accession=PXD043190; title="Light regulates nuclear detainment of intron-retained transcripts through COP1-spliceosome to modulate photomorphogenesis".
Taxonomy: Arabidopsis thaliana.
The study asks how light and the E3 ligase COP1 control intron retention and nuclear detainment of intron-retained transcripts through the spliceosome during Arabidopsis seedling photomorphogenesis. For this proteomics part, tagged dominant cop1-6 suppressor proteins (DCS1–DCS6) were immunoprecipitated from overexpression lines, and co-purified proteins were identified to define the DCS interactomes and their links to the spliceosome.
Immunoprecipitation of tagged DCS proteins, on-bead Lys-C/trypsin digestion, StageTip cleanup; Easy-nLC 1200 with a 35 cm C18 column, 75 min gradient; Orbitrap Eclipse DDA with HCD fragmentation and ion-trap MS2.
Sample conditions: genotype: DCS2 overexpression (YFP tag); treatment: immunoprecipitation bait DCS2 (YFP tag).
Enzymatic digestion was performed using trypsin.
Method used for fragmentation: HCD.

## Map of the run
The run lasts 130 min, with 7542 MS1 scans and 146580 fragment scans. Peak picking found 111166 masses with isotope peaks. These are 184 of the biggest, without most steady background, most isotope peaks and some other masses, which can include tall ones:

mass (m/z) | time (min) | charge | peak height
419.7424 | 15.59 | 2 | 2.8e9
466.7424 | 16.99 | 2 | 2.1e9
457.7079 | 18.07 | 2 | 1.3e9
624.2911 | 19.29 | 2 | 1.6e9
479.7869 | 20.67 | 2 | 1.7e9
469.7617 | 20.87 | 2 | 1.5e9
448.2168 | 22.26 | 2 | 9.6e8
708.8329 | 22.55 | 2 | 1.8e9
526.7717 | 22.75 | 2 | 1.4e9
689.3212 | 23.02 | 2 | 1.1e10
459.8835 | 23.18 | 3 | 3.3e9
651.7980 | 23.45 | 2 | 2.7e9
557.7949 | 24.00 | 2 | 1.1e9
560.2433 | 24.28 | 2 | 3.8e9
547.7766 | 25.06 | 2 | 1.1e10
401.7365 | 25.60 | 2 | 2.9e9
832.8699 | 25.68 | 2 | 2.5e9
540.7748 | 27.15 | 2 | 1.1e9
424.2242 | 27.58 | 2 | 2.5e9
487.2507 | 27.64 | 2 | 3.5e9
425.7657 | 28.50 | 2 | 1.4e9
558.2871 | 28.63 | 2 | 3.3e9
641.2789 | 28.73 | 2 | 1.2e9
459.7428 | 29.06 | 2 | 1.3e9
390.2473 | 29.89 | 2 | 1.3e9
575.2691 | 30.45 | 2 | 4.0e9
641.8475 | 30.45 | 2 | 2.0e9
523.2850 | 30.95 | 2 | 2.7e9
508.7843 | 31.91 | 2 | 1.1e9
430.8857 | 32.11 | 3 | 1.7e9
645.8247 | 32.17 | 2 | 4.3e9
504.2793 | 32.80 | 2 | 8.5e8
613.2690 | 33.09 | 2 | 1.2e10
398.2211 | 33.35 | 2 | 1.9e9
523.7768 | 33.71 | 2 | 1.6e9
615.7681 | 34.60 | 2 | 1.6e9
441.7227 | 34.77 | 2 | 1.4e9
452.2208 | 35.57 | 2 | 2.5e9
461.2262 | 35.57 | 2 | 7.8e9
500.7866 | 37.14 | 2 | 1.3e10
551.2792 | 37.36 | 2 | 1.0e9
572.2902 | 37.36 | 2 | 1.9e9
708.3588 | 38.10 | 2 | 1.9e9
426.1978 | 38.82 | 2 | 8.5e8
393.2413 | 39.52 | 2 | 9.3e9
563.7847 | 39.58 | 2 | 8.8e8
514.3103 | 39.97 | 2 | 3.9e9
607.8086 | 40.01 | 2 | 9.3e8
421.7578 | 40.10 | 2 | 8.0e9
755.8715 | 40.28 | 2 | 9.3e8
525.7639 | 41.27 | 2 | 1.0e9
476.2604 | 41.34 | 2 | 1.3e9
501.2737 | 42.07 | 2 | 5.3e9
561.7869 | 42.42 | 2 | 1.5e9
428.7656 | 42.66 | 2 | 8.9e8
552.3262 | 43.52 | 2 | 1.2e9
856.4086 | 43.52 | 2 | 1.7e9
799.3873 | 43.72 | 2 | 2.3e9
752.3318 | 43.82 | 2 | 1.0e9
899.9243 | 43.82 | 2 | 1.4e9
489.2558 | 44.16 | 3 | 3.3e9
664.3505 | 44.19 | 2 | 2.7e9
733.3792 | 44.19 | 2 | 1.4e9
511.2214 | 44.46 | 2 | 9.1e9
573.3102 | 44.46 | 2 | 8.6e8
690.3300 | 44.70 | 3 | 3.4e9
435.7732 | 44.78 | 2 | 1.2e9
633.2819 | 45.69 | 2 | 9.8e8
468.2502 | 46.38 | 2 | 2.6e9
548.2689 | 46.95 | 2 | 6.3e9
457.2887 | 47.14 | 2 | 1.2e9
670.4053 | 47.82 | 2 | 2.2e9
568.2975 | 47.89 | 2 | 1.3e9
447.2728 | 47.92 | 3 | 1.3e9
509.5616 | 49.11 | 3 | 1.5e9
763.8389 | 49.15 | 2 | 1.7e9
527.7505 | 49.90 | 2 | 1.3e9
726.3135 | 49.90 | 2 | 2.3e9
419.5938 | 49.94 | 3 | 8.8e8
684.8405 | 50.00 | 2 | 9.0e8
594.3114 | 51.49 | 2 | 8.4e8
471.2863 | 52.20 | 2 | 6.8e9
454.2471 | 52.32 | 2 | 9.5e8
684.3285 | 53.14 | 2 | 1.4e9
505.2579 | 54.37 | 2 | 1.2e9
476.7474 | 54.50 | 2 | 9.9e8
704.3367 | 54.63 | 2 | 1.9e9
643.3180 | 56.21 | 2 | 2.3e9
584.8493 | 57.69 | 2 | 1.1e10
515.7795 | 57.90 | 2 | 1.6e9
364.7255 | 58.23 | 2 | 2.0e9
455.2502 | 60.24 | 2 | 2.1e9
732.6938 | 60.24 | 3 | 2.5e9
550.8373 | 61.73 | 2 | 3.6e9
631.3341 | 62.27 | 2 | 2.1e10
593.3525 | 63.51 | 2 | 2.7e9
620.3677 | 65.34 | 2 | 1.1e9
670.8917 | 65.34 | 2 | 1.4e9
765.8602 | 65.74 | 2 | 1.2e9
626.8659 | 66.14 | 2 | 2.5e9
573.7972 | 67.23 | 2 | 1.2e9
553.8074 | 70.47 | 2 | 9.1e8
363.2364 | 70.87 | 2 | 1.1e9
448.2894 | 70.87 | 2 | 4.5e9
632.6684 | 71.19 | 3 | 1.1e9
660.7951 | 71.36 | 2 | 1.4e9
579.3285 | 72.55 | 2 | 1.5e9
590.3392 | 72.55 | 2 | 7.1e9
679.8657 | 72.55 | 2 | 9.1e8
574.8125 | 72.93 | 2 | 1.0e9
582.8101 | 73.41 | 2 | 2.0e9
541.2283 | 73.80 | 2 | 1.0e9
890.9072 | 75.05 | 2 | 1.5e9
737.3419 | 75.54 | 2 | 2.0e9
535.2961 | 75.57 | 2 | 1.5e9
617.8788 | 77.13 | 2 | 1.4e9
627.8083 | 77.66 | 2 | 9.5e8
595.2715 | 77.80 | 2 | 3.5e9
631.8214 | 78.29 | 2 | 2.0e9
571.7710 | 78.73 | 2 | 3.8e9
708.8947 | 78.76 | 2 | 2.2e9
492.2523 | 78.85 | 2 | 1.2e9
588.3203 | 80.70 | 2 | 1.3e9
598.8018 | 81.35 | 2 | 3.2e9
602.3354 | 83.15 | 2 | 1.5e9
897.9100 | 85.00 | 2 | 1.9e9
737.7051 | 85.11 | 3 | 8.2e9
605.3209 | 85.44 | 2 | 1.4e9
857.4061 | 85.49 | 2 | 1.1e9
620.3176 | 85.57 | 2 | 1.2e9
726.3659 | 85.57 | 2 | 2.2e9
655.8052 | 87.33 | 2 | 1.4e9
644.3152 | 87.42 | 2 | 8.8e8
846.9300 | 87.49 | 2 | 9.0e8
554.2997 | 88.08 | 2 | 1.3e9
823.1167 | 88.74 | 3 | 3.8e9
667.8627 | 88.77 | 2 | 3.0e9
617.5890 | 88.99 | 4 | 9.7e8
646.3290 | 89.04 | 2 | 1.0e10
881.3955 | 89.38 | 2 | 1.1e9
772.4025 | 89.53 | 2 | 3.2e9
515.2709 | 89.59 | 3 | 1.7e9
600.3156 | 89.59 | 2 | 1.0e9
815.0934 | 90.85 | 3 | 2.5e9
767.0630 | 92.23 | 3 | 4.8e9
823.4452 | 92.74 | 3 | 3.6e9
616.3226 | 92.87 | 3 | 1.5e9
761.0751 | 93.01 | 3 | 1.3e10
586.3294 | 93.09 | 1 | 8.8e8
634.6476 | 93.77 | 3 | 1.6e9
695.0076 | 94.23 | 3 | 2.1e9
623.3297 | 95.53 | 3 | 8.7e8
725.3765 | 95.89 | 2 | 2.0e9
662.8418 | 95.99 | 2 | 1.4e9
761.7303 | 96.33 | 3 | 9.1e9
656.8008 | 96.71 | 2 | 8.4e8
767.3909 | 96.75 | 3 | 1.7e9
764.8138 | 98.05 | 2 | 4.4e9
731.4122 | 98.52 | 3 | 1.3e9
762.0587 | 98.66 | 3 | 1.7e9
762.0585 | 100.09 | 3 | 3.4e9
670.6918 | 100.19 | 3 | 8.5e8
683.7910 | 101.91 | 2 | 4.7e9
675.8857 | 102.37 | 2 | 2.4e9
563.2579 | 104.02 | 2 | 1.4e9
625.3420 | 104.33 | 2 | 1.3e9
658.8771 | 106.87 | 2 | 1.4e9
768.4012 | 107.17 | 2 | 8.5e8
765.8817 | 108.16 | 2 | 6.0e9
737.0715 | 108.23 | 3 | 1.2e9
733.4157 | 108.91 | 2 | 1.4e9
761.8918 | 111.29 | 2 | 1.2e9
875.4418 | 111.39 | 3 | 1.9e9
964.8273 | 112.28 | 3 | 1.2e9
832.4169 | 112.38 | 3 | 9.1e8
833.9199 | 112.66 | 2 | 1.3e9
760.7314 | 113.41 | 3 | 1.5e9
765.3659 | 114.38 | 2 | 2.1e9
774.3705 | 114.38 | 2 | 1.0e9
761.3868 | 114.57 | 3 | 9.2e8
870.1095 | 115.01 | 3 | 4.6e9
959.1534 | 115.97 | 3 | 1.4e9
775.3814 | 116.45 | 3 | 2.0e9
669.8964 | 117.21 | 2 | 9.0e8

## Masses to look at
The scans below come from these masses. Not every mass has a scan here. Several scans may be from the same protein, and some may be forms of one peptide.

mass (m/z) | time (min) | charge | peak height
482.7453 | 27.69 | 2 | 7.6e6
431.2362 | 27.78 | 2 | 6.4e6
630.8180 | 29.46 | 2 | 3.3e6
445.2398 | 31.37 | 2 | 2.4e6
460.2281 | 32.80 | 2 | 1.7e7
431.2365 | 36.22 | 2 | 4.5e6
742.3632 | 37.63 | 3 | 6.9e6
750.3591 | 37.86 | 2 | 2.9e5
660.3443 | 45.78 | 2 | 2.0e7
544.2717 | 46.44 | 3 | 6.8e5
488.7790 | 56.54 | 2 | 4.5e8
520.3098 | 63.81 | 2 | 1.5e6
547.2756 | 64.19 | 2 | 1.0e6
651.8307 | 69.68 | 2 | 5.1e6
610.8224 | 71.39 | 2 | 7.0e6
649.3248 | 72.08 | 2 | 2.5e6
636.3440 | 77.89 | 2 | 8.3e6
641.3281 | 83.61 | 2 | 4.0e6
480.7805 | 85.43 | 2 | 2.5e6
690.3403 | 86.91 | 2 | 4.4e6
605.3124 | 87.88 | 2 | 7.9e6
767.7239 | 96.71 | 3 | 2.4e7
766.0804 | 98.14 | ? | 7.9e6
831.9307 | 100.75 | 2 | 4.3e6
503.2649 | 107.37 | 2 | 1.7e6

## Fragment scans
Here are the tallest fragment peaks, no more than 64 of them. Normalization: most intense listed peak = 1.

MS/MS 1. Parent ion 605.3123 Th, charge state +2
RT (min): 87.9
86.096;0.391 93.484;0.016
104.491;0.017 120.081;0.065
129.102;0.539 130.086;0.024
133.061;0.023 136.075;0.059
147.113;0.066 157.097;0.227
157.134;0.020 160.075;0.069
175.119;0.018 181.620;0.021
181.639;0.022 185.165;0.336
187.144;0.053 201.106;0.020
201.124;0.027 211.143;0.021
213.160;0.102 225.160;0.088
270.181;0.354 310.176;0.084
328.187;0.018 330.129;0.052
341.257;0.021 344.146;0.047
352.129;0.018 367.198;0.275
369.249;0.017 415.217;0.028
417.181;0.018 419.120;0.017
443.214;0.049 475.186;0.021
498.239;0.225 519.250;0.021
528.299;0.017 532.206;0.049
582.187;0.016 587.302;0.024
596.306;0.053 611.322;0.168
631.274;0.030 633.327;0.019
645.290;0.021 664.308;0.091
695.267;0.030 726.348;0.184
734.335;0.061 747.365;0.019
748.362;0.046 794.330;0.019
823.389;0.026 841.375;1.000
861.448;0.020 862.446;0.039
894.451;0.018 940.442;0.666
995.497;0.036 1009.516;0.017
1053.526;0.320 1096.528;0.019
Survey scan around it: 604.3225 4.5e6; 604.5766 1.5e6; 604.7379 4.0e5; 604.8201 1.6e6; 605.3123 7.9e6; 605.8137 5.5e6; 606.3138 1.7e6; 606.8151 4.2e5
Rank 1: GVLVDDIMGYK, probability 99%
Peak annotations: [(841.375, "y7"), (940.442, "y8"), (129.102, "a2"), (86.096, "imm(L/I)"), (270.181, "b3"), (185.165, "internal-VL-CO"), (1053.526, "y9"), (367.198, "y3"), (157.097, "b2"), (498.239, "y4"), (726.348, "y6"), (611.322, "y5"), (213.160, "internal-VL"), (310.176, "y2"), (147.113, "y1"), (136.075, "imm(Y)"), (596.306, "prec-H2O²⁺"), (330.129, "internal-VDD"), (443.214, "internal-LVDD"), (344.146, "internal-DDI"), (130.086, "y1-NH3"), (475.186, "internal-DDIM"), (341.257, "a4"), (417.181, "internal-DIMG"), (352.129, "internal-MGY"), (328.187, "internal-LVD"), (369.249, "b4")]

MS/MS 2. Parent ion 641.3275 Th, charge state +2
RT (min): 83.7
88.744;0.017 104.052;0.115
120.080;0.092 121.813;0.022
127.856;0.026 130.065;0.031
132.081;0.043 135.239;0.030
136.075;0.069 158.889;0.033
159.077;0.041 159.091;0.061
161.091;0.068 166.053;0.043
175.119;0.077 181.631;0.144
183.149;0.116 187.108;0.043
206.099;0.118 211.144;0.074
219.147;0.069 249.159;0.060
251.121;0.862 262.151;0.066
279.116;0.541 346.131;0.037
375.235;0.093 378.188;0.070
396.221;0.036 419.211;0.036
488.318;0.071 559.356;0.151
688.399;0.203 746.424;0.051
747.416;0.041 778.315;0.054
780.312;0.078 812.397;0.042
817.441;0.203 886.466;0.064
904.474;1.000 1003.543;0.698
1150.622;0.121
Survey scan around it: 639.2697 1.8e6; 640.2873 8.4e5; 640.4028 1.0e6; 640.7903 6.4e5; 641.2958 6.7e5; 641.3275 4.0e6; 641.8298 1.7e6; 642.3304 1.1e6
Rank 1: MFVSEEALLSR, probability 99%
Peak annotations: [(904.474, "y8"), (251.121, "a2"), (1003.543, "y9"), (279.116, "b2"), (817.441, "y7"), (688.399, "y6"), (559.356, "y5"), (104.052, "imm(M)"), (375.235, "y3"), (120.080, "imm(F)"), (175.119, "y1"), (488.318, "y4"), (378.188, "b3"), (262.151, "y2"), (886.466, "y8-H2O"), (187.108, "internal-VS")]

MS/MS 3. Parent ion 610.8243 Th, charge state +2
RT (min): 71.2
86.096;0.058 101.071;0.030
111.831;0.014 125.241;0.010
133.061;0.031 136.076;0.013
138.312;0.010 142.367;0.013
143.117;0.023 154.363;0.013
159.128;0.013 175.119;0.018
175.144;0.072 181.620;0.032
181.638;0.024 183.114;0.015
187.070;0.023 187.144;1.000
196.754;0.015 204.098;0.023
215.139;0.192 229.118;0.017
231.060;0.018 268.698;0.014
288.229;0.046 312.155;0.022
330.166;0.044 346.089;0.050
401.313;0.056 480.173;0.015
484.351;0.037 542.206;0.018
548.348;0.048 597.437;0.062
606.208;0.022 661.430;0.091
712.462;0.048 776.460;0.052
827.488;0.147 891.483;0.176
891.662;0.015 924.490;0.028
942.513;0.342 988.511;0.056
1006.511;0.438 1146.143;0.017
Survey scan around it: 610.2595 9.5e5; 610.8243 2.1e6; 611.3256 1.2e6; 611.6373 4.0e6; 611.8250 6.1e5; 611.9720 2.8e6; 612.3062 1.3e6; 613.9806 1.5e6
Rank 1: unidentified

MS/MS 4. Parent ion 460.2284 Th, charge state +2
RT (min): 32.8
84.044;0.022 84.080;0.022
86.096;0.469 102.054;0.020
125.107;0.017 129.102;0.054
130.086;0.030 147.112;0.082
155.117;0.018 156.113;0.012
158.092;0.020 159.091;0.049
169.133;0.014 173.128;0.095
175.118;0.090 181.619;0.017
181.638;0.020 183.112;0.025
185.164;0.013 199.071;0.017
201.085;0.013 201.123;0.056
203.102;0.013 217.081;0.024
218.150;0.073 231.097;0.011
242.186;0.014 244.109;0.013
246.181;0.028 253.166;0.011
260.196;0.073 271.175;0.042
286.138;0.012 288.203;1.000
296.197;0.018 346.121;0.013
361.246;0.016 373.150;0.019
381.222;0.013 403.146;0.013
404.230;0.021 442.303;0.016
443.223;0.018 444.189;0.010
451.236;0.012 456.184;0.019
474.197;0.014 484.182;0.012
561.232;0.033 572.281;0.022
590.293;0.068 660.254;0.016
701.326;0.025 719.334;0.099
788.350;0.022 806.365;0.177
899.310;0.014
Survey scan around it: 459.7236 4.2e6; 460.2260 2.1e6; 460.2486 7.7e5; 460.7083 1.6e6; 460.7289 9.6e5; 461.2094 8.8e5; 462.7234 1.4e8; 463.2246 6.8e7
Rank 1: LSEEGWAK, probability 99%
Peak annotations: [(86.096, "imm(L/I)"), (806.365, "y7"), (719.334, "y6"), (173.128, "a2"), (147.112, "y1"), (218.150, "y2"), (590.293, "y5"), (201.123, "b2"), (129.102, "y1-H2O"), (159.091, "imm(W)"), (130.086, "y1-NH3"), (701.326, "y6-H2O"), (183.112, "b2-H2O"), (217.081, "internal-SE"), (788.350, "y7-H2O"), (572.281, "y5-H2O"), (84.044, "imm(E-H2O)"), (84.080, "imm(K-NH3)"), (404.230, "y3"), (102.054, "imm(E)"), (373.150, "internal-EGW"), (199.071, "internal-SE-H2O"), (244.109, "internal-GW"), (346.121, "internal-SEE"), (403.146, "internal-SEEG"), (444.189, "internal-EGWA")]

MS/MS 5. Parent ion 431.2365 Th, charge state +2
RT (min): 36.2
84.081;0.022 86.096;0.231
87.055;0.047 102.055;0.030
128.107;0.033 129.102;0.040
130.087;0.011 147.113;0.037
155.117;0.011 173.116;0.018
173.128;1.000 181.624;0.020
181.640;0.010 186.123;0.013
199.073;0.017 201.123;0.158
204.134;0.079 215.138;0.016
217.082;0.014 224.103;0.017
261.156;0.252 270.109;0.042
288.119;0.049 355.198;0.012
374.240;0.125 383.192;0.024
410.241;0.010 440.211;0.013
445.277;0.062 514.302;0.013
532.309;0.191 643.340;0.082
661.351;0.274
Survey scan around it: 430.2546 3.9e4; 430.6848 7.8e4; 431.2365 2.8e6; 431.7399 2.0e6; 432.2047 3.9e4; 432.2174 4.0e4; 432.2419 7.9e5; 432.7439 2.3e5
Rank 1: SLESALGGK, probability 90%
Peak annotations: [(173.128, "a2"), (661.351, "y7"), (261.156, "y3"), (86.096, "imm(L/I)"), (532.309, "y6"), (201.123, "b2"), (374.240, "y4"), (643.340, "y7-H2O"), (204.134, "y2"), (445.277, "y5"), (288.119, "internal-ESA"), (270.109, "internal-ESA-H2O"), (129.102, "y1-H2O"), (147.113, "y1"), (102.055, "imm(E)"), (84.081, "imm(K-NH3)"), (199.073, "internal-ES-H2O"), (217.082, "internal-ES"), (514.302, "y6-H2O"), (186.123, "y2-H2O"), (130.087, "y1-NH3")]

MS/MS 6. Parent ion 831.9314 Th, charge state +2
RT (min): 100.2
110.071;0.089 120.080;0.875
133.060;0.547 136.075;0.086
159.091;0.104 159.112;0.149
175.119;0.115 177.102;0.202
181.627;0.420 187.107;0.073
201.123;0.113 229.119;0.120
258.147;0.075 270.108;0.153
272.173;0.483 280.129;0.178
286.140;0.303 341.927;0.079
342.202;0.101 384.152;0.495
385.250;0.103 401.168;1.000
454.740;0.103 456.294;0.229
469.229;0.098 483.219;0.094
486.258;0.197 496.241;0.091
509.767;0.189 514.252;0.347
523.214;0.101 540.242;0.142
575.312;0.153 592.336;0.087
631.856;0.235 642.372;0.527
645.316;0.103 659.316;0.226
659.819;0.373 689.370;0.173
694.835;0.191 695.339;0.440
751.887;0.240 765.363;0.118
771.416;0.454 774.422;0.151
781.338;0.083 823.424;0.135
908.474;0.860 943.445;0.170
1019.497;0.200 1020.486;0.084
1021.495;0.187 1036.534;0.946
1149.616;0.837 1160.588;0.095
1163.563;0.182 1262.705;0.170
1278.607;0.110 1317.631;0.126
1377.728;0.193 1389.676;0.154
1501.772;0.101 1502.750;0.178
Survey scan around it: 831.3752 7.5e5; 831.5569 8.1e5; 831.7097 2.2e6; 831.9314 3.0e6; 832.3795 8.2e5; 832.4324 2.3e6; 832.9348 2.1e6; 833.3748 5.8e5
Rank 1: DGLDIIQHEWALPR, probability 99%
Peak annotations: [(401.168, "b4"), (1036.534, "y8"), (908.474, "y7"), (1149.616, "y9"), (642.372, "y5"), (272.173, "y2"), (771.416, "y6"), (514.252, "b5"), (286.140, "b3"), (631.856, "y10²⁺"), (456.294, "y4"), (1019.497, "y8-NH3"), (486.258, "a5"), (1377.728, "y11"), (509.767, "y8-H2O²⁺"), (1021.495, "b9"), (689.370, "y11²⁺"), (1262.705, "y10"), (575.312, "y9²⁺"), (774.422, "y13²⁺"), (823.424, "prec-NH3²⁺"), (229.119, "internal-LD"), (175.119, "y1"), (201.123, "internal-LD-CO"), (1278.607, "b11"), (159.091, "imm(W)"), (454.740, "y7²⁺"), (342.202, "internal-LDI"), (496.241, "b5-H2O"), (110.071, "imm(H)"), (258.147, "a3")]

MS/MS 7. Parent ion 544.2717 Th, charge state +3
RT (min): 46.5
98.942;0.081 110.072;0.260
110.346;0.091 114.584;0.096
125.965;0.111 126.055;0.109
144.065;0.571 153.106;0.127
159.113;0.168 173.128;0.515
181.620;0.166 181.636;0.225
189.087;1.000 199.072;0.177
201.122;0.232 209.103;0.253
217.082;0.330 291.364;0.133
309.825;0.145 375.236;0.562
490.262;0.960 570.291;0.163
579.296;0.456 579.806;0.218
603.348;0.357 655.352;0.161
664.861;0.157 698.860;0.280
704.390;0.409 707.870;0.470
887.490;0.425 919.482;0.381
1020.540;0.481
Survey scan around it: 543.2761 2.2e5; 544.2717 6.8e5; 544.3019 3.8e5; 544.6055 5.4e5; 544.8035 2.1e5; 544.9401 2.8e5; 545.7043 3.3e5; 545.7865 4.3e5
Rank 1: DTSVAHTSQTIDSLR, probability 99%
Peak annotations: [(189.087, "a2"), (490.262, "y4"), (375.236, "y3"), (173.128, "internal-SL-CO"), (1020.540, "y9"), (707.870, "y13²⁺"), (579.296, "y10²⁺"), (704.390, "y6"), (919.482, "y8"), (603.348, "y5"), (217.082, "b2"), (698.860, "y13-H2O²⁺"), (110.072, "imm(H)"), (209.103, "internal-AH"), (201.122, "internal-SL"), (199.072, "b2-H2O"), (570.291, "y10-H2O²⁺"), (655.352, "y12-H2O²⁺")]

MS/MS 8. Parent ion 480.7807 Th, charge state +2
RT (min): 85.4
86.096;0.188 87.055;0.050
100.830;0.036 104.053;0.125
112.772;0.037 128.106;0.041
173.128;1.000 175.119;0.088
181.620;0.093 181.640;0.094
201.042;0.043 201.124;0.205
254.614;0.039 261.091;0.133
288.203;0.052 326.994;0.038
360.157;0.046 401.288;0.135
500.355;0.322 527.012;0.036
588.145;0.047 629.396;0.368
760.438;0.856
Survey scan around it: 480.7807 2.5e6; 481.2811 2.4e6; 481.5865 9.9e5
Rank 1: SIMEVLIR, probability 99%
Peak annotations: [(173.128, "a2"), (760.438, "y6"), (629.396, "y5"), (500.355, "y4"), (201.124, "b2"), (86.096, "imm(L/I)"), (401.288, "y3"), (261.091, "internal-ME"), (104.053, "imm(M)"), (175.119, "y1"), (288.203, "y2"), (360.157, "internal-MEV")]

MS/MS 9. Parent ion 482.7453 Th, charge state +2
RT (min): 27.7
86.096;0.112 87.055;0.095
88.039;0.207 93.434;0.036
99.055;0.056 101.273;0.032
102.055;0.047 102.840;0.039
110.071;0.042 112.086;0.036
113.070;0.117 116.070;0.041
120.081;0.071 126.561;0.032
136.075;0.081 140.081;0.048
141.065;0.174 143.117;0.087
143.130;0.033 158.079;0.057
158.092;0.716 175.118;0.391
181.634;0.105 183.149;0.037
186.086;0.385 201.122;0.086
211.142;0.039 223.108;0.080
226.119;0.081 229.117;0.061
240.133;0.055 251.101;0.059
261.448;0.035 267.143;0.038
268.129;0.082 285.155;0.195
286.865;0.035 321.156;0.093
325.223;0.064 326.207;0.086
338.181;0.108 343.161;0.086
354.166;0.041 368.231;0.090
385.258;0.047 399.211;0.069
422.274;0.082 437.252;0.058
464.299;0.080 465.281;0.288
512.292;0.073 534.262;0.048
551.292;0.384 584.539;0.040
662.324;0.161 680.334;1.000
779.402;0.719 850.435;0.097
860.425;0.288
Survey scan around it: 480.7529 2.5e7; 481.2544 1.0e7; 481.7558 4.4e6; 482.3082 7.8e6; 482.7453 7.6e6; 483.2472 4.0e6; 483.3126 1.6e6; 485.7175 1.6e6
Rank 1: NAVENVYR, probability 99%
Peak annotations: [(680.334, "y5"), (779.402, "y6"), (158.092, "a2"), (175.118, "y1"), (186.086, "b2"), (551.292, "y4"), (285.155, "b3"), (662.324, "y5-H2O"), (338.181, "y2"), (850.435, "y7"), (87.055, "a1"), (321.156, "y2-NH3"), (343.161, "internal-VEN"), (201.122, "internal-VE-CO"), (268.129, "b3-NH3"), (136.075, "imm(Y)"), (229.117, "internal-VE"), (437.252, "y3"), (534.262, "y4-NH3"), (102.055, "imm(E)"), (267.143, "b3-H2O"), (112.086, "imm(R-NH3)")]

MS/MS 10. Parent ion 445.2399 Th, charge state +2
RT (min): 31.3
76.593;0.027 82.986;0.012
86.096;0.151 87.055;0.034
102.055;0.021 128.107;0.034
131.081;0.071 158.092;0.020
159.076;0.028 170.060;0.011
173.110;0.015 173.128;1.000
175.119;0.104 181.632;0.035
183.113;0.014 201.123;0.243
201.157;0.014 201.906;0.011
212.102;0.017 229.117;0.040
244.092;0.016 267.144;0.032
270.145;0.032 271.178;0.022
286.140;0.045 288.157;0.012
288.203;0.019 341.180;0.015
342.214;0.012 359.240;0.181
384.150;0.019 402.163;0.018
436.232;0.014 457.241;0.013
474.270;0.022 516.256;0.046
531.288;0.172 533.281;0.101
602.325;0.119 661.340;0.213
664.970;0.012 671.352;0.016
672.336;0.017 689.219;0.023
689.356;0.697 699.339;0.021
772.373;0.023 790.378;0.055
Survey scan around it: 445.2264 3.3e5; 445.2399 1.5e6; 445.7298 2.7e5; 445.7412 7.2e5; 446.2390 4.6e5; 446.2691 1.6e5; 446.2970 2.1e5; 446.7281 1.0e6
Rank 1: SISAGDALR, probability 99%
Peak annotations: [(173.128, "a2"), (689.356, "y7"), (201.123, "b2"), (359.240, "y3"), (531.288, "y5"), (86.096, "imm(L/I)"), (602.325, "y6"), (175.119, "y1"), (131.081, "internal-SA-CO"), (270.145, "b3-H2O"), (159.076, "internal-SA"), (474.270, "y4"), (271.178, "y2-NH3"), (158.092, "y1-NH3"), (288.203, "y2"), (672.336, "y7-NH3"), (244.092, "internal-AGD"), (671.352, "y7-H2O"), (341.180, "b4-H2O"), (183.113, "b2-H2O"), (436.232, "prec-H2O²⁺"), (457.241, "y4-NH3"), (288.157, "b3"), (342.214, "y3-NH3")]

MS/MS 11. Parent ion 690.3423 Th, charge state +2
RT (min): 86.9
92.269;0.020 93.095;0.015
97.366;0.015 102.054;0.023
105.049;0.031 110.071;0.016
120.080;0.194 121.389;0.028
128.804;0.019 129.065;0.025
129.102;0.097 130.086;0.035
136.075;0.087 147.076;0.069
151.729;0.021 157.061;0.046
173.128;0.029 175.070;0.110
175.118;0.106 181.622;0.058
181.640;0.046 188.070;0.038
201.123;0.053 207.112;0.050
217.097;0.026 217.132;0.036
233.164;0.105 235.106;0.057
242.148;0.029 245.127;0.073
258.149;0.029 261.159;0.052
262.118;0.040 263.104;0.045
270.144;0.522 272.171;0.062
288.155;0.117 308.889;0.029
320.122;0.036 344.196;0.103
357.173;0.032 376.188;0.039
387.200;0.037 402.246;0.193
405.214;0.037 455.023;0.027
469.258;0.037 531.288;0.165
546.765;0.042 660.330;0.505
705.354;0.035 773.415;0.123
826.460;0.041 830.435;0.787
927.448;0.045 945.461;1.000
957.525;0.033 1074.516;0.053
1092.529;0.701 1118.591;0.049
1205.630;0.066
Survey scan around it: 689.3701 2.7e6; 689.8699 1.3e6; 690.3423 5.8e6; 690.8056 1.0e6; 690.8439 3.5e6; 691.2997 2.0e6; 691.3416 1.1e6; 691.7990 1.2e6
Rank 1: SSLFDGIEEGGIR, probability 99%
Peak annotations: [(945.461, "y9"), (830.435, "y8"), (1092.529, "y10"), (270.144, "b3-H2O"), (660.330, "y6"), (120.080, "imm(F)"), (402.246, "y4"), (531.288, "y5"), (773.415, "y7"), (288.155, "b3"), (175.070, "b2"), (175.118, "y1"), (233.164, "internal-LF-CO"), (147.076, "a2"), (235.106, "internal-FD-CO"), (1074.516, "y10-H2O"), (201.123, "internal-SL"), (261.159, "internal-LF"), (157.061, "b2-H2O"), (927.448, "y9-H2O"), (263.104, "internal-FD"), (546.765, "y10²⁺"), (376.188, "internal-LFD"), (320.122, "internal-FDG"), (173.128, "internal-SL-CO"), (102.054, "imm(E)")]

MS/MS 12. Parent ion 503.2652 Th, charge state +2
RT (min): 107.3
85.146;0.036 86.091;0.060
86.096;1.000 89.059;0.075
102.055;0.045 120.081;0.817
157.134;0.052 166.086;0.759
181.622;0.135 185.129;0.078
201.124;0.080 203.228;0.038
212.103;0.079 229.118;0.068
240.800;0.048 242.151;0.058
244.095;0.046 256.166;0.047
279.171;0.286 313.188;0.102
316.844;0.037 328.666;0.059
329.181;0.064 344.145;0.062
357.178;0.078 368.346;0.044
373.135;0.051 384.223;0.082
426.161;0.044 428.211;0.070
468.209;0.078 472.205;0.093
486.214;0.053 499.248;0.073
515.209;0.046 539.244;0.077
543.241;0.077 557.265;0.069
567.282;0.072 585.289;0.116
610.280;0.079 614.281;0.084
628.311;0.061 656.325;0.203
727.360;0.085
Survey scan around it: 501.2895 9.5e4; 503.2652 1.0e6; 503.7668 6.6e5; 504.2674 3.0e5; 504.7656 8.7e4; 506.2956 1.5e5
Rank 1: VEDAGIAALF, probability 99%
Peak annotations: [(86.096, "imm(L/I)"), (120.081, "imm(F)"), (166.086, "y1"), (279.171, "y2"), (656.325, "b7"), (585.289, "b6"), (313.188, "internal-AGIA"), (472.205, "b5"), (727.360, "b8"), (201.124, "a2"), (185.129, "internal-IA"), (357.178, "internal-DAGI"), (567.282, "b6-H2O"), (229.118, "b2"), (344.145, "b3"), (242.151, "internal-AGI"), (157.134, "internal-IA-CO"), (373.135, "internal-EDAG"), (256.166, "internal-IAA"), (244.095, "internal-DAG"), (102.055, "imm(E)")]

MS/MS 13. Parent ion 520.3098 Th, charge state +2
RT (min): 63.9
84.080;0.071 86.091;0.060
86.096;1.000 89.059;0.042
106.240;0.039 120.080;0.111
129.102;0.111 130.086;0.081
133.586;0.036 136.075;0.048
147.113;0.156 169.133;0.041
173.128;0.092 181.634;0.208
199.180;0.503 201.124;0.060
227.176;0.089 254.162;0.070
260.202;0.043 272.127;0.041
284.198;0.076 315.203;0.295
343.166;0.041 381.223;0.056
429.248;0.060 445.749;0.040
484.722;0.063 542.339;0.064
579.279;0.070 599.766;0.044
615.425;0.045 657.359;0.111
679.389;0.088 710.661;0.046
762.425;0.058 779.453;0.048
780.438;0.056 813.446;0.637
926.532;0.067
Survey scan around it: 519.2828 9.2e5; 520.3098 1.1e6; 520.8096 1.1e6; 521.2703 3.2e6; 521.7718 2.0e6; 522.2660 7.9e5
Rank 1: IIGVDLNPAK, probability 90%
Peak annotations: [(86.096, "imm(L/I)"), (813.446, "y8"), (199.180, "a2"), (315.203, "y3"), (147.113, "y1"), (657.359, "y6"), (129.102, "y1-H2O"), (227.176, "b2"), (130.086, "y1-NH3"), (284.198, "b3"), (84.080, "imm(K-NH3)"), (926.532, "y9"), (201.124, "y2-NH3"), (429.248, "y4"), (272.127, "internal-GVD")]

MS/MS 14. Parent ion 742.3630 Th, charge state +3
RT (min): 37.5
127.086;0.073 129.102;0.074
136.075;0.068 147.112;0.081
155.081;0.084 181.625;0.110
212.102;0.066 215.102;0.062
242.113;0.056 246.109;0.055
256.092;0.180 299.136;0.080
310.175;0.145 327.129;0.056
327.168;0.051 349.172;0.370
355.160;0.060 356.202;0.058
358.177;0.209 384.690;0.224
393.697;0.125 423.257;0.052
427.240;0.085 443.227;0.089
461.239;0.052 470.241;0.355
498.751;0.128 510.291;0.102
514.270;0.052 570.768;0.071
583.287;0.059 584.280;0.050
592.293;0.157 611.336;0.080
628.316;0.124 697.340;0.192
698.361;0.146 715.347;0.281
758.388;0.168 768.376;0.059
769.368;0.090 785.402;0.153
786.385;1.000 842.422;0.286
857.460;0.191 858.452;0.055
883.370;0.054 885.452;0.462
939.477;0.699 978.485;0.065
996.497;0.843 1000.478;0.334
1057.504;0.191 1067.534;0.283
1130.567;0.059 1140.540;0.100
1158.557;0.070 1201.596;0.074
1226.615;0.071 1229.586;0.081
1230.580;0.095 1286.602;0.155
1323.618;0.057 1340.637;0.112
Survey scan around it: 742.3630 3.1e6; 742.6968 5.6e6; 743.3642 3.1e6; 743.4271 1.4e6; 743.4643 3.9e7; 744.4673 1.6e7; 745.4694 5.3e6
Rank 1: no reliable match

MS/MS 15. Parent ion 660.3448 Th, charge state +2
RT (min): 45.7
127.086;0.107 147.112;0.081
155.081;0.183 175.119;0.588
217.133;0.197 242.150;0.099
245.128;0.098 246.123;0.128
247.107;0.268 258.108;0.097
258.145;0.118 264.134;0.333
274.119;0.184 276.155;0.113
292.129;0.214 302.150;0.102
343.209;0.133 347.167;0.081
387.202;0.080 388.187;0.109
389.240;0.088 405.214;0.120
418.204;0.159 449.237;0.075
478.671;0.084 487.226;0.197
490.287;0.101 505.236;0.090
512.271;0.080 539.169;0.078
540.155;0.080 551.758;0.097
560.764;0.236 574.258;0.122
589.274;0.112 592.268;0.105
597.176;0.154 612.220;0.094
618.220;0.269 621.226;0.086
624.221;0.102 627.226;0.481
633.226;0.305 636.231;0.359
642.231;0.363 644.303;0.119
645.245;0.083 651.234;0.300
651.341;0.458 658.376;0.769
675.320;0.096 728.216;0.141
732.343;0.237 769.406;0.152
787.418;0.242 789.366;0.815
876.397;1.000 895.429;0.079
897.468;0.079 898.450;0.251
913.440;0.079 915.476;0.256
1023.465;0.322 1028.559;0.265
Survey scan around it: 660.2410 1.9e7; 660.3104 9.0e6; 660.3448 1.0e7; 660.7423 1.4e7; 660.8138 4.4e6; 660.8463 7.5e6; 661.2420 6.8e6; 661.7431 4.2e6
Rank 1: QYIQEPATIEK, probability 99%
Peak annotations: [(658.376, "y6"), (651.341, "prec-H2O²⁺"), (264.134, "a2"), (1028.559, "y9"), (915.476, "y8"), (898.450, "y8-NH3"), (787.418, "y7"), (292.129, "b2"), (274.119, "b2-H2O"), (769.406, "y7-H2O"), (405.214, "b3"), (644.303, "b5-H2O"), (258.145, "y2-H2O"), (276.155, "y2"), (388.187, "b3-NH3"), (490.287, "y4"), (389.240, "y3"), (147.112, "y1"), (512.271, "internal-PATIE"), (387.202, "b3-H2O"), (913.440, "b8-H2O"), (897.468, "y8-H2O"), (449.237, "y8-H2O²⁺")]

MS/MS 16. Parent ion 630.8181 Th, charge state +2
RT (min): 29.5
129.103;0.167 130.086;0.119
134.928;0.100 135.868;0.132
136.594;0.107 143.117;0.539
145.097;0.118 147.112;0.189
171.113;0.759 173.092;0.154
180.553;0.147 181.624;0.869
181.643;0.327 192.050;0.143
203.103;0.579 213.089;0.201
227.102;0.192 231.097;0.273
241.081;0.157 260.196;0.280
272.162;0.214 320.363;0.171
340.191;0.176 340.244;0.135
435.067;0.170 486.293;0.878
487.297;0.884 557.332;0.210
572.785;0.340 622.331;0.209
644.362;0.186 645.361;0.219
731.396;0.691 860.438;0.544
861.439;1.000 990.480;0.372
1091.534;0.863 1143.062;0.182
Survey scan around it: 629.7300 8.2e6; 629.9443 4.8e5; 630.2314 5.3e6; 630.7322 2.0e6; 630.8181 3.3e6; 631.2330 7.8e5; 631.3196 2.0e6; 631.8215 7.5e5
Rank 1: VATEESSAPEIK, probability 99%
Peak annotations: [(486.293, "y4"), (171.113, "b2"), (731.396, "y7"), (860.438, "y8"), (143.117, "a2"), (260.196, "y2"), (272.162, "b3"), (557.332, "y5"), (147.112, "y1"), (644.362, "y6"), (129.103, "y1-H2O"), (130.086, "y1-NH3")]

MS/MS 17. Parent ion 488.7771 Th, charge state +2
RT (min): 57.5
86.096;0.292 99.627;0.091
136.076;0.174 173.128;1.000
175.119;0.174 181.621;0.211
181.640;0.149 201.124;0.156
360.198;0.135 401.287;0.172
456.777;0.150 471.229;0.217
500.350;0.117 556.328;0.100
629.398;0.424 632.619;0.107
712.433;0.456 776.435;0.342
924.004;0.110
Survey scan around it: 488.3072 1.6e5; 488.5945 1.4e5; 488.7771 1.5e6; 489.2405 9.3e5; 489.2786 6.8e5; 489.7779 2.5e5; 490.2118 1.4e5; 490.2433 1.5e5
Relative to scan 8, the neutral mass is about 15.99 Da heavier. Shared peaks include scan 8's b2, y1, y3, y4 and y5. Shifted by that mass: scan 8's y6 to 776.435.
Rank 1: SIM(+15.99)EVLIR, probability 99%
Peak annotations: [(173.128, "a2"), (712.433, "y6-CH4SO"), (629.398, "y5"), (776.435, "y6"), (86.096, "imm(L/I)"), (175.119, "y1"), (401.287, "y3"), (201.124, "b2"), (456.777, "prec-CH4SO²⁺"), (500.350, "y4")]

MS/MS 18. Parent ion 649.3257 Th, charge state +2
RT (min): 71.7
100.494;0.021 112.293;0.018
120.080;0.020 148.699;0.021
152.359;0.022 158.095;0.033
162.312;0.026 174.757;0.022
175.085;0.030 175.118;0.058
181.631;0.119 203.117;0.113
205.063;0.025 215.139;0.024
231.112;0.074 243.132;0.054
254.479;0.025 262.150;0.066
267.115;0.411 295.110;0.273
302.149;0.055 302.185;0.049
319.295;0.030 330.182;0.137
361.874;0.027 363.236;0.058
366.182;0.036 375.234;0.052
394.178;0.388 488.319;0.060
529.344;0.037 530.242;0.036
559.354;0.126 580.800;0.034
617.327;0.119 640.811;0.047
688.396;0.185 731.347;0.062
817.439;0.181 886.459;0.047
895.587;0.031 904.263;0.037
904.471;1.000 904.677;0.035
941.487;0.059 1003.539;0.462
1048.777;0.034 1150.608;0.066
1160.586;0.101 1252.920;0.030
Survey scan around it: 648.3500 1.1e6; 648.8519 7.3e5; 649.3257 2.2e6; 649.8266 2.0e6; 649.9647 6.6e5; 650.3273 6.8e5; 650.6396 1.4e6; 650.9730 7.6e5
Compared with scan 2, this peptide measures about 16.00 Da heavier. Recurring here: that scan's y2, y3, y4, y5, y6, y7, y8 and y9. Moved by the same mass: scan 2's b2 to 295.110, b3 to 394.178.
Rank 1: M(+15.99)FVSEEALLSR, probability 99%
Peak annotations: [(904.471, "y8"), (1003.539, "y9"), (267.115, "a2"), (394.178, "b3"), (295.110, "b2"), (688.396, "y6"), (817.439, "y7"), (330.182, "b3-CH4SO"), (559.354, "y5"), (617.327, "prec-CH4SO²⁺"), (231.112, "b2-CH4SO"), (262.150, "y2"), (1150.608, "y10"), (488.319, "y4"), (175.118, "y1"), (375.234, "y3"), (640.811, "prec-NH3²⁺"), (886.459, "y8-H2O"), (366.182, "a3"), (120.080, "imm(F)")]

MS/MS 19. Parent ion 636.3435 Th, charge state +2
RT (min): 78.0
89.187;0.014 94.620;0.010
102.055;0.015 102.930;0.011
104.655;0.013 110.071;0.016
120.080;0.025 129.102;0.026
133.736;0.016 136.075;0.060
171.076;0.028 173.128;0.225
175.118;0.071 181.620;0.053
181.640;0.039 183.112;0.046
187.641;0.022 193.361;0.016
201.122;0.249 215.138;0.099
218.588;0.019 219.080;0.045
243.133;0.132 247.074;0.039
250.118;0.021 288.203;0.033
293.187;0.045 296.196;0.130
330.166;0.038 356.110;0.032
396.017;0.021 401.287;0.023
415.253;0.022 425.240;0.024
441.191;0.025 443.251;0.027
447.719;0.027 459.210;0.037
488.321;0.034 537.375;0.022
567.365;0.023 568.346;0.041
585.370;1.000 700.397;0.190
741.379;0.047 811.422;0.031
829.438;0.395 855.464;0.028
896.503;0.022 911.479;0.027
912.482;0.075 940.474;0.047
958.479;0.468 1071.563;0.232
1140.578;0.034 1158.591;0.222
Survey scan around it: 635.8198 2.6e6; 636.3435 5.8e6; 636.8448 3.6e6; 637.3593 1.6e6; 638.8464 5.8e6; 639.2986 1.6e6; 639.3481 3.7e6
Rank 1: ISLEEDPSLLR, probability 99%
Peak annotations: [(585.370, "y5"), (958.479, "y8"), (829.438, "y7"), (201.122, "b2"), (1071.563, "y9"), (173.128, "a2"), (1158.591, "y10"), (700.397, "y6"), (243.133, "internal-LE"), (296.196, "b3-H2O"), (215.138, "internal-LE-CO"), (175.118, "y1"), (940.474, "y8-H2O"), (183.112, "b2-H2O"), (293.187, "y5²⁺"), (568.346, "y5-NH3"), (330.166, "internal-SLE"), (459.210, "internal-SLEE"), (488.321, "y4"), (1140.578, "y10-H2O"), (288.203, "y2"), (811.422, "y7-H2O"), (443.251, "b4"), (425.240, "b4-H2O"), (567.365, "y5-H2O"), (401.287, "y3"), (415.253, "a4"), (102.055, "imm(E)")]

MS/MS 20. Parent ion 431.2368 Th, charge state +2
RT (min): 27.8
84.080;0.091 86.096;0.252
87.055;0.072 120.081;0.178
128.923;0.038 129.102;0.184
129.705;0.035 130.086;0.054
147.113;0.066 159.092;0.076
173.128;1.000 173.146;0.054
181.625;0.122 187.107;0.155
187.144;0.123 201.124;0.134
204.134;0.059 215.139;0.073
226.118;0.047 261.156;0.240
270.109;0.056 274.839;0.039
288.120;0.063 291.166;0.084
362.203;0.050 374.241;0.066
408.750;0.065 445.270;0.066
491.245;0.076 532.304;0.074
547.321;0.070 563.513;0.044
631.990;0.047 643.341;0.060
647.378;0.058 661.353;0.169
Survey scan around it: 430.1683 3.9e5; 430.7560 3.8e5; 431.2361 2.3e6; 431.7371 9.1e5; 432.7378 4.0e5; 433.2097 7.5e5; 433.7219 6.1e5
Same precursor as scan 5, but 8 min earlier. The peaks in common include that scan's b2, y1, y2, y3, y4, y6 and y7.
Rank 1: SLESALGGK, probability 85%
Peak annotations: [(173.128, "a2"), (86.096, "imm(L/I)"), (261.156, "y3"), (129.102, "y1-H2O"), (661.353, "y7"), (187.107, "y2-NH3"), (201.124, "b2"), (84.080, "imm(K-NH3)"), (532.304, "y6"), (147.113, "y1"), (374.241, "y4"), (288.120, "internal-ESA"), (643.341, "y7-H2O"), (204.134, "y2"), (270.109, "internal-ESA-H2O"), (130.086, "y1-NH3")]

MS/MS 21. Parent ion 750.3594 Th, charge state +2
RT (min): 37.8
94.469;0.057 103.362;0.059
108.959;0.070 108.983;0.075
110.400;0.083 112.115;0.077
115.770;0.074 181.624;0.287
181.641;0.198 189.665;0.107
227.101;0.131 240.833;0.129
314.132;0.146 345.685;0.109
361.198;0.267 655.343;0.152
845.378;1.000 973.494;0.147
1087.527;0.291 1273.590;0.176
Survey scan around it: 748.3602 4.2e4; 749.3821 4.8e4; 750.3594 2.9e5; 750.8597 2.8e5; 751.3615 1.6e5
Rank 1: PESVNKPEEEWR, probability 85%
Peak annotations: [(845.378, "y6"), (1087.527, "y8"), (361.198, "y2"), (655.343, "b6"), (314.132, "b3"), (227.101, "b2")]

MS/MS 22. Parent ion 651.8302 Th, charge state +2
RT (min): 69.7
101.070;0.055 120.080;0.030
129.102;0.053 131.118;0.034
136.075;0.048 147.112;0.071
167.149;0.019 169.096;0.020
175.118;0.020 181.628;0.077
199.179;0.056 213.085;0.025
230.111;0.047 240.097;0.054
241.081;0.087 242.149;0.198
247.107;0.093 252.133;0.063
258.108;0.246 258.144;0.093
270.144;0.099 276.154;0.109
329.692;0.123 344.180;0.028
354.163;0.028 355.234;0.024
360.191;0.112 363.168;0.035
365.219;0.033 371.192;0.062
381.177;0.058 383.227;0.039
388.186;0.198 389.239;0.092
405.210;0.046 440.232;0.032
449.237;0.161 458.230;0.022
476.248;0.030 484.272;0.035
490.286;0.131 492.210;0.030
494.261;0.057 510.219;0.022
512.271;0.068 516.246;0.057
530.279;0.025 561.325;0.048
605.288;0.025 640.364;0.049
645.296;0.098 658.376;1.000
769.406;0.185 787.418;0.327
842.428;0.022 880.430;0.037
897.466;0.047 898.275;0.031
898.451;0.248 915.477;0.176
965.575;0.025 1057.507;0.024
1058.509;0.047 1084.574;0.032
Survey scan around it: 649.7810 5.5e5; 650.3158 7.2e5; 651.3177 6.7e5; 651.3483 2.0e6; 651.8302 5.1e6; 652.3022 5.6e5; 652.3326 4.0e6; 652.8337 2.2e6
Compared with scan 15, this peptide measures about 17.03 Da lighter. The peaks in common include scan 15's y1, y2, y3, y4, y6, y7 and y8. Shifted by that mass: that scan's b3 to 388.186.
Rank 1: (-17.03)-QYIQEPATIEK, probability 99%
Peak annotations: [(658.376, "y6"), (787.418, "y7"), (898.451, "y8-NH3"), (258.108, "internal-QE"), (242.149, "internal-IQ"), (388.186, "b3"), (769.406, "y7-H2O"), (915.477, "y8"), (449.237, "y8-H2O²⁺"), (490.286, "y4"), (329.692, "y6²⁺"), (360.191, "a3"), (276.154, "y2"), (270.144, "internal-PAT"), (258.144, "y2-H2O"), (247.107, "a2"), (389.239, "y3"), (147.112, "y1"), (512.271, "internal-PATIE"), (252.133, "internal-PAT-H2O"), (371.192, "internal-IQE"), (516.246, "b4"), (101.070, "imm(Q)"), (240.097, "internal-QE-H2O"), (129.102, "y1-H2O"), (640.364, "y6-H2O"), (136.075, "imm(Y)"), (561.325, "y5"), (897.466, "y8-H2O"), (230.111, "internal-QE-CO"), (405.210, "internal-YIQ"), (383.227, "internal-PATI"), (344.180, "internal-TIE"), (169.096, "internal-PA")]

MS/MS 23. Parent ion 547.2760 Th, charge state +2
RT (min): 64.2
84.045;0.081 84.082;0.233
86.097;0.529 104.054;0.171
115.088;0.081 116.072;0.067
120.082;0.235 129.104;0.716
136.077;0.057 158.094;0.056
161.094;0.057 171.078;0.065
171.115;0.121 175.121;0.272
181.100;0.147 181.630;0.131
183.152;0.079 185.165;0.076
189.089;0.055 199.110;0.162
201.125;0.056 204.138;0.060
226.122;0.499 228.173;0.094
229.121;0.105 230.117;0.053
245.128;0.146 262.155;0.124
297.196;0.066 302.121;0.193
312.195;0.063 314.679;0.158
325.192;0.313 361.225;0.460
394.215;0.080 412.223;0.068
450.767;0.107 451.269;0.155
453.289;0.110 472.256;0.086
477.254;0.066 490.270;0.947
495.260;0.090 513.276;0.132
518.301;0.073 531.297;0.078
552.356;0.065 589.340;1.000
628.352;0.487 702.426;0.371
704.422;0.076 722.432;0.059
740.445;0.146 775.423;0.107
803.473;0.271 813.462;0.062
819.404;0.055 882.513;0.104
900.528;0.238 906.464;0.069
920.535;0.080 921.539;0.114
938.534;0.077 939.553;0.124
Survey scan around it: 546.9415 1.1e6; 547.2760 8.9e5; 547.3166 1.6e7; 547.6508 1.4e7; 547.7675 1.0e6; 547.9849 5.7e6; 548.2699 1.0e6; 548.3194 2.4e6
Rank 1: no peptide assigned

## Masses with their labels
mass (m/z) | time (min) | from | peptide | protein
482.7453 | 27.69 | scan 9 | NAVENVYR | SIT4 phosphatase-associated family protein (F4J5I0)
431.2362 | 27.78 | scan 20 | SLESALGGK | -
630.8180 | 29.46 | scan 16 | VATEESSAPEIK | ERD10
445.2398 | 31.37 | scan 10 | SISAGDALR | Translation initiation factor eIF2B subunit epsilon (O64760)
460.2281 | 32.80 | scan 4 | LSEEGWAK | hypothetical protein (A0A5S9X0A3)
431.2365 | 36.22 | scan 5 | SLESALGGK | -
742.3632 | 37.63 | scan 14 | not assigned | -
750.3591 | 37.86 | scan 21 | PESVNKPEEEWR | MSRB2
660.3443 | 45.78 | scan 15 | QYIQEPATIEK | a variant or close relative of Mitochondrial ATP synthase subunit G protein (A0A5S9XWZ1)
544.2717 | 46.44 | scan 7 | DTSVAHTSQTIDSLR | Alanine-tRNA ligase (Q94AZ5)
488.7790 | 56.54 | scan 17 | SIM(+15.99)EVLIR | SIT4 phosphatase-associated family protein (F4J5I0)
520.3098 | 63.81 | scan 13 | IIGVDLNPAK | alcohol dehydrogenase (A0A7G2DSL7) (or a close relative)
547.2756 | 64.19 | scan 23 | not assigned | -
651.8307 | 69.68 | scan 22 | (-17.03)-QYIQEPATIEK | a variant or close relative of Mitochondrial ATP synthase subunit G protein (A0A5S9XWZ1)
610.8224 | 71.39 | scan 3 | not assigned | -
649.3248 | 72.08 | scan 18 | M(+15.99)FVSEEALLSR | Alanine-tRNA ligase (Q94AZ5)
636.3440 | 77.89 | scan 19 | ISLEEDPSLLR | ACX3 (or a close relative)
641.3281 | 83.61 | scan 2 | MFVSEEALLSR | Alanine-tRNA ligase (Q94AZ5)
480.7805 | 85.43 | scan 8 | SIMEVLIR | SIT4 phosphatase-associated family protein (F4J5I0)
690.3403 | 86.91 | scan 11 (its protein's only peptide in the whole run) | SSLFDGIEEGGIR | BET11 (rests on one peptide)
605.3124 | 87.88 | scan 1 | GVLVDDIMGYK | Translation initiation factor eIF2B subunit epsilon (O64760)
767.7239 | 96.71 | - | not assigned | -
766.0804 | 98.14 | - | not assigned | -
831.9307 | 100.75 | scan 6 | DGLDIIQHEWALPR | ER membrane protein complex subunit 3 (Q9SU27)
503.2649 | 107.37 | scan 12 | VEDAGIAALF | Mitochondrial ATP synthase subunit G protein (A0A5S9XWZ1)

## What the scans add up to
- Scans 1 and 10: 2 peptides of Translation initiation factor eIF2B subunit epsilon (At2g34970, O64760). These scans cover residues 109-117 and 265-275 of its 730 residues.
- Scans 2, 7 and 18: 2 peptides of Alanine-tRNA ligase (At2g45060, Q94AZ5). These scans cover residues 80-94 and 151-161 of its 272 residues.
- Scans 8, 9 and 17: 2 peptides of SIT4 phosphatase-associated family protein (At3g45190, F4J5I0). These scans cover residues 162-169 and 485-492 of its 789 residues.
- Scans 12, 15 and 22: 2 peptides of Mitochondrial ATP synthase subunit G protein (C24_LOCUS19633, A0A5S9XWZ1) or of its close relatives.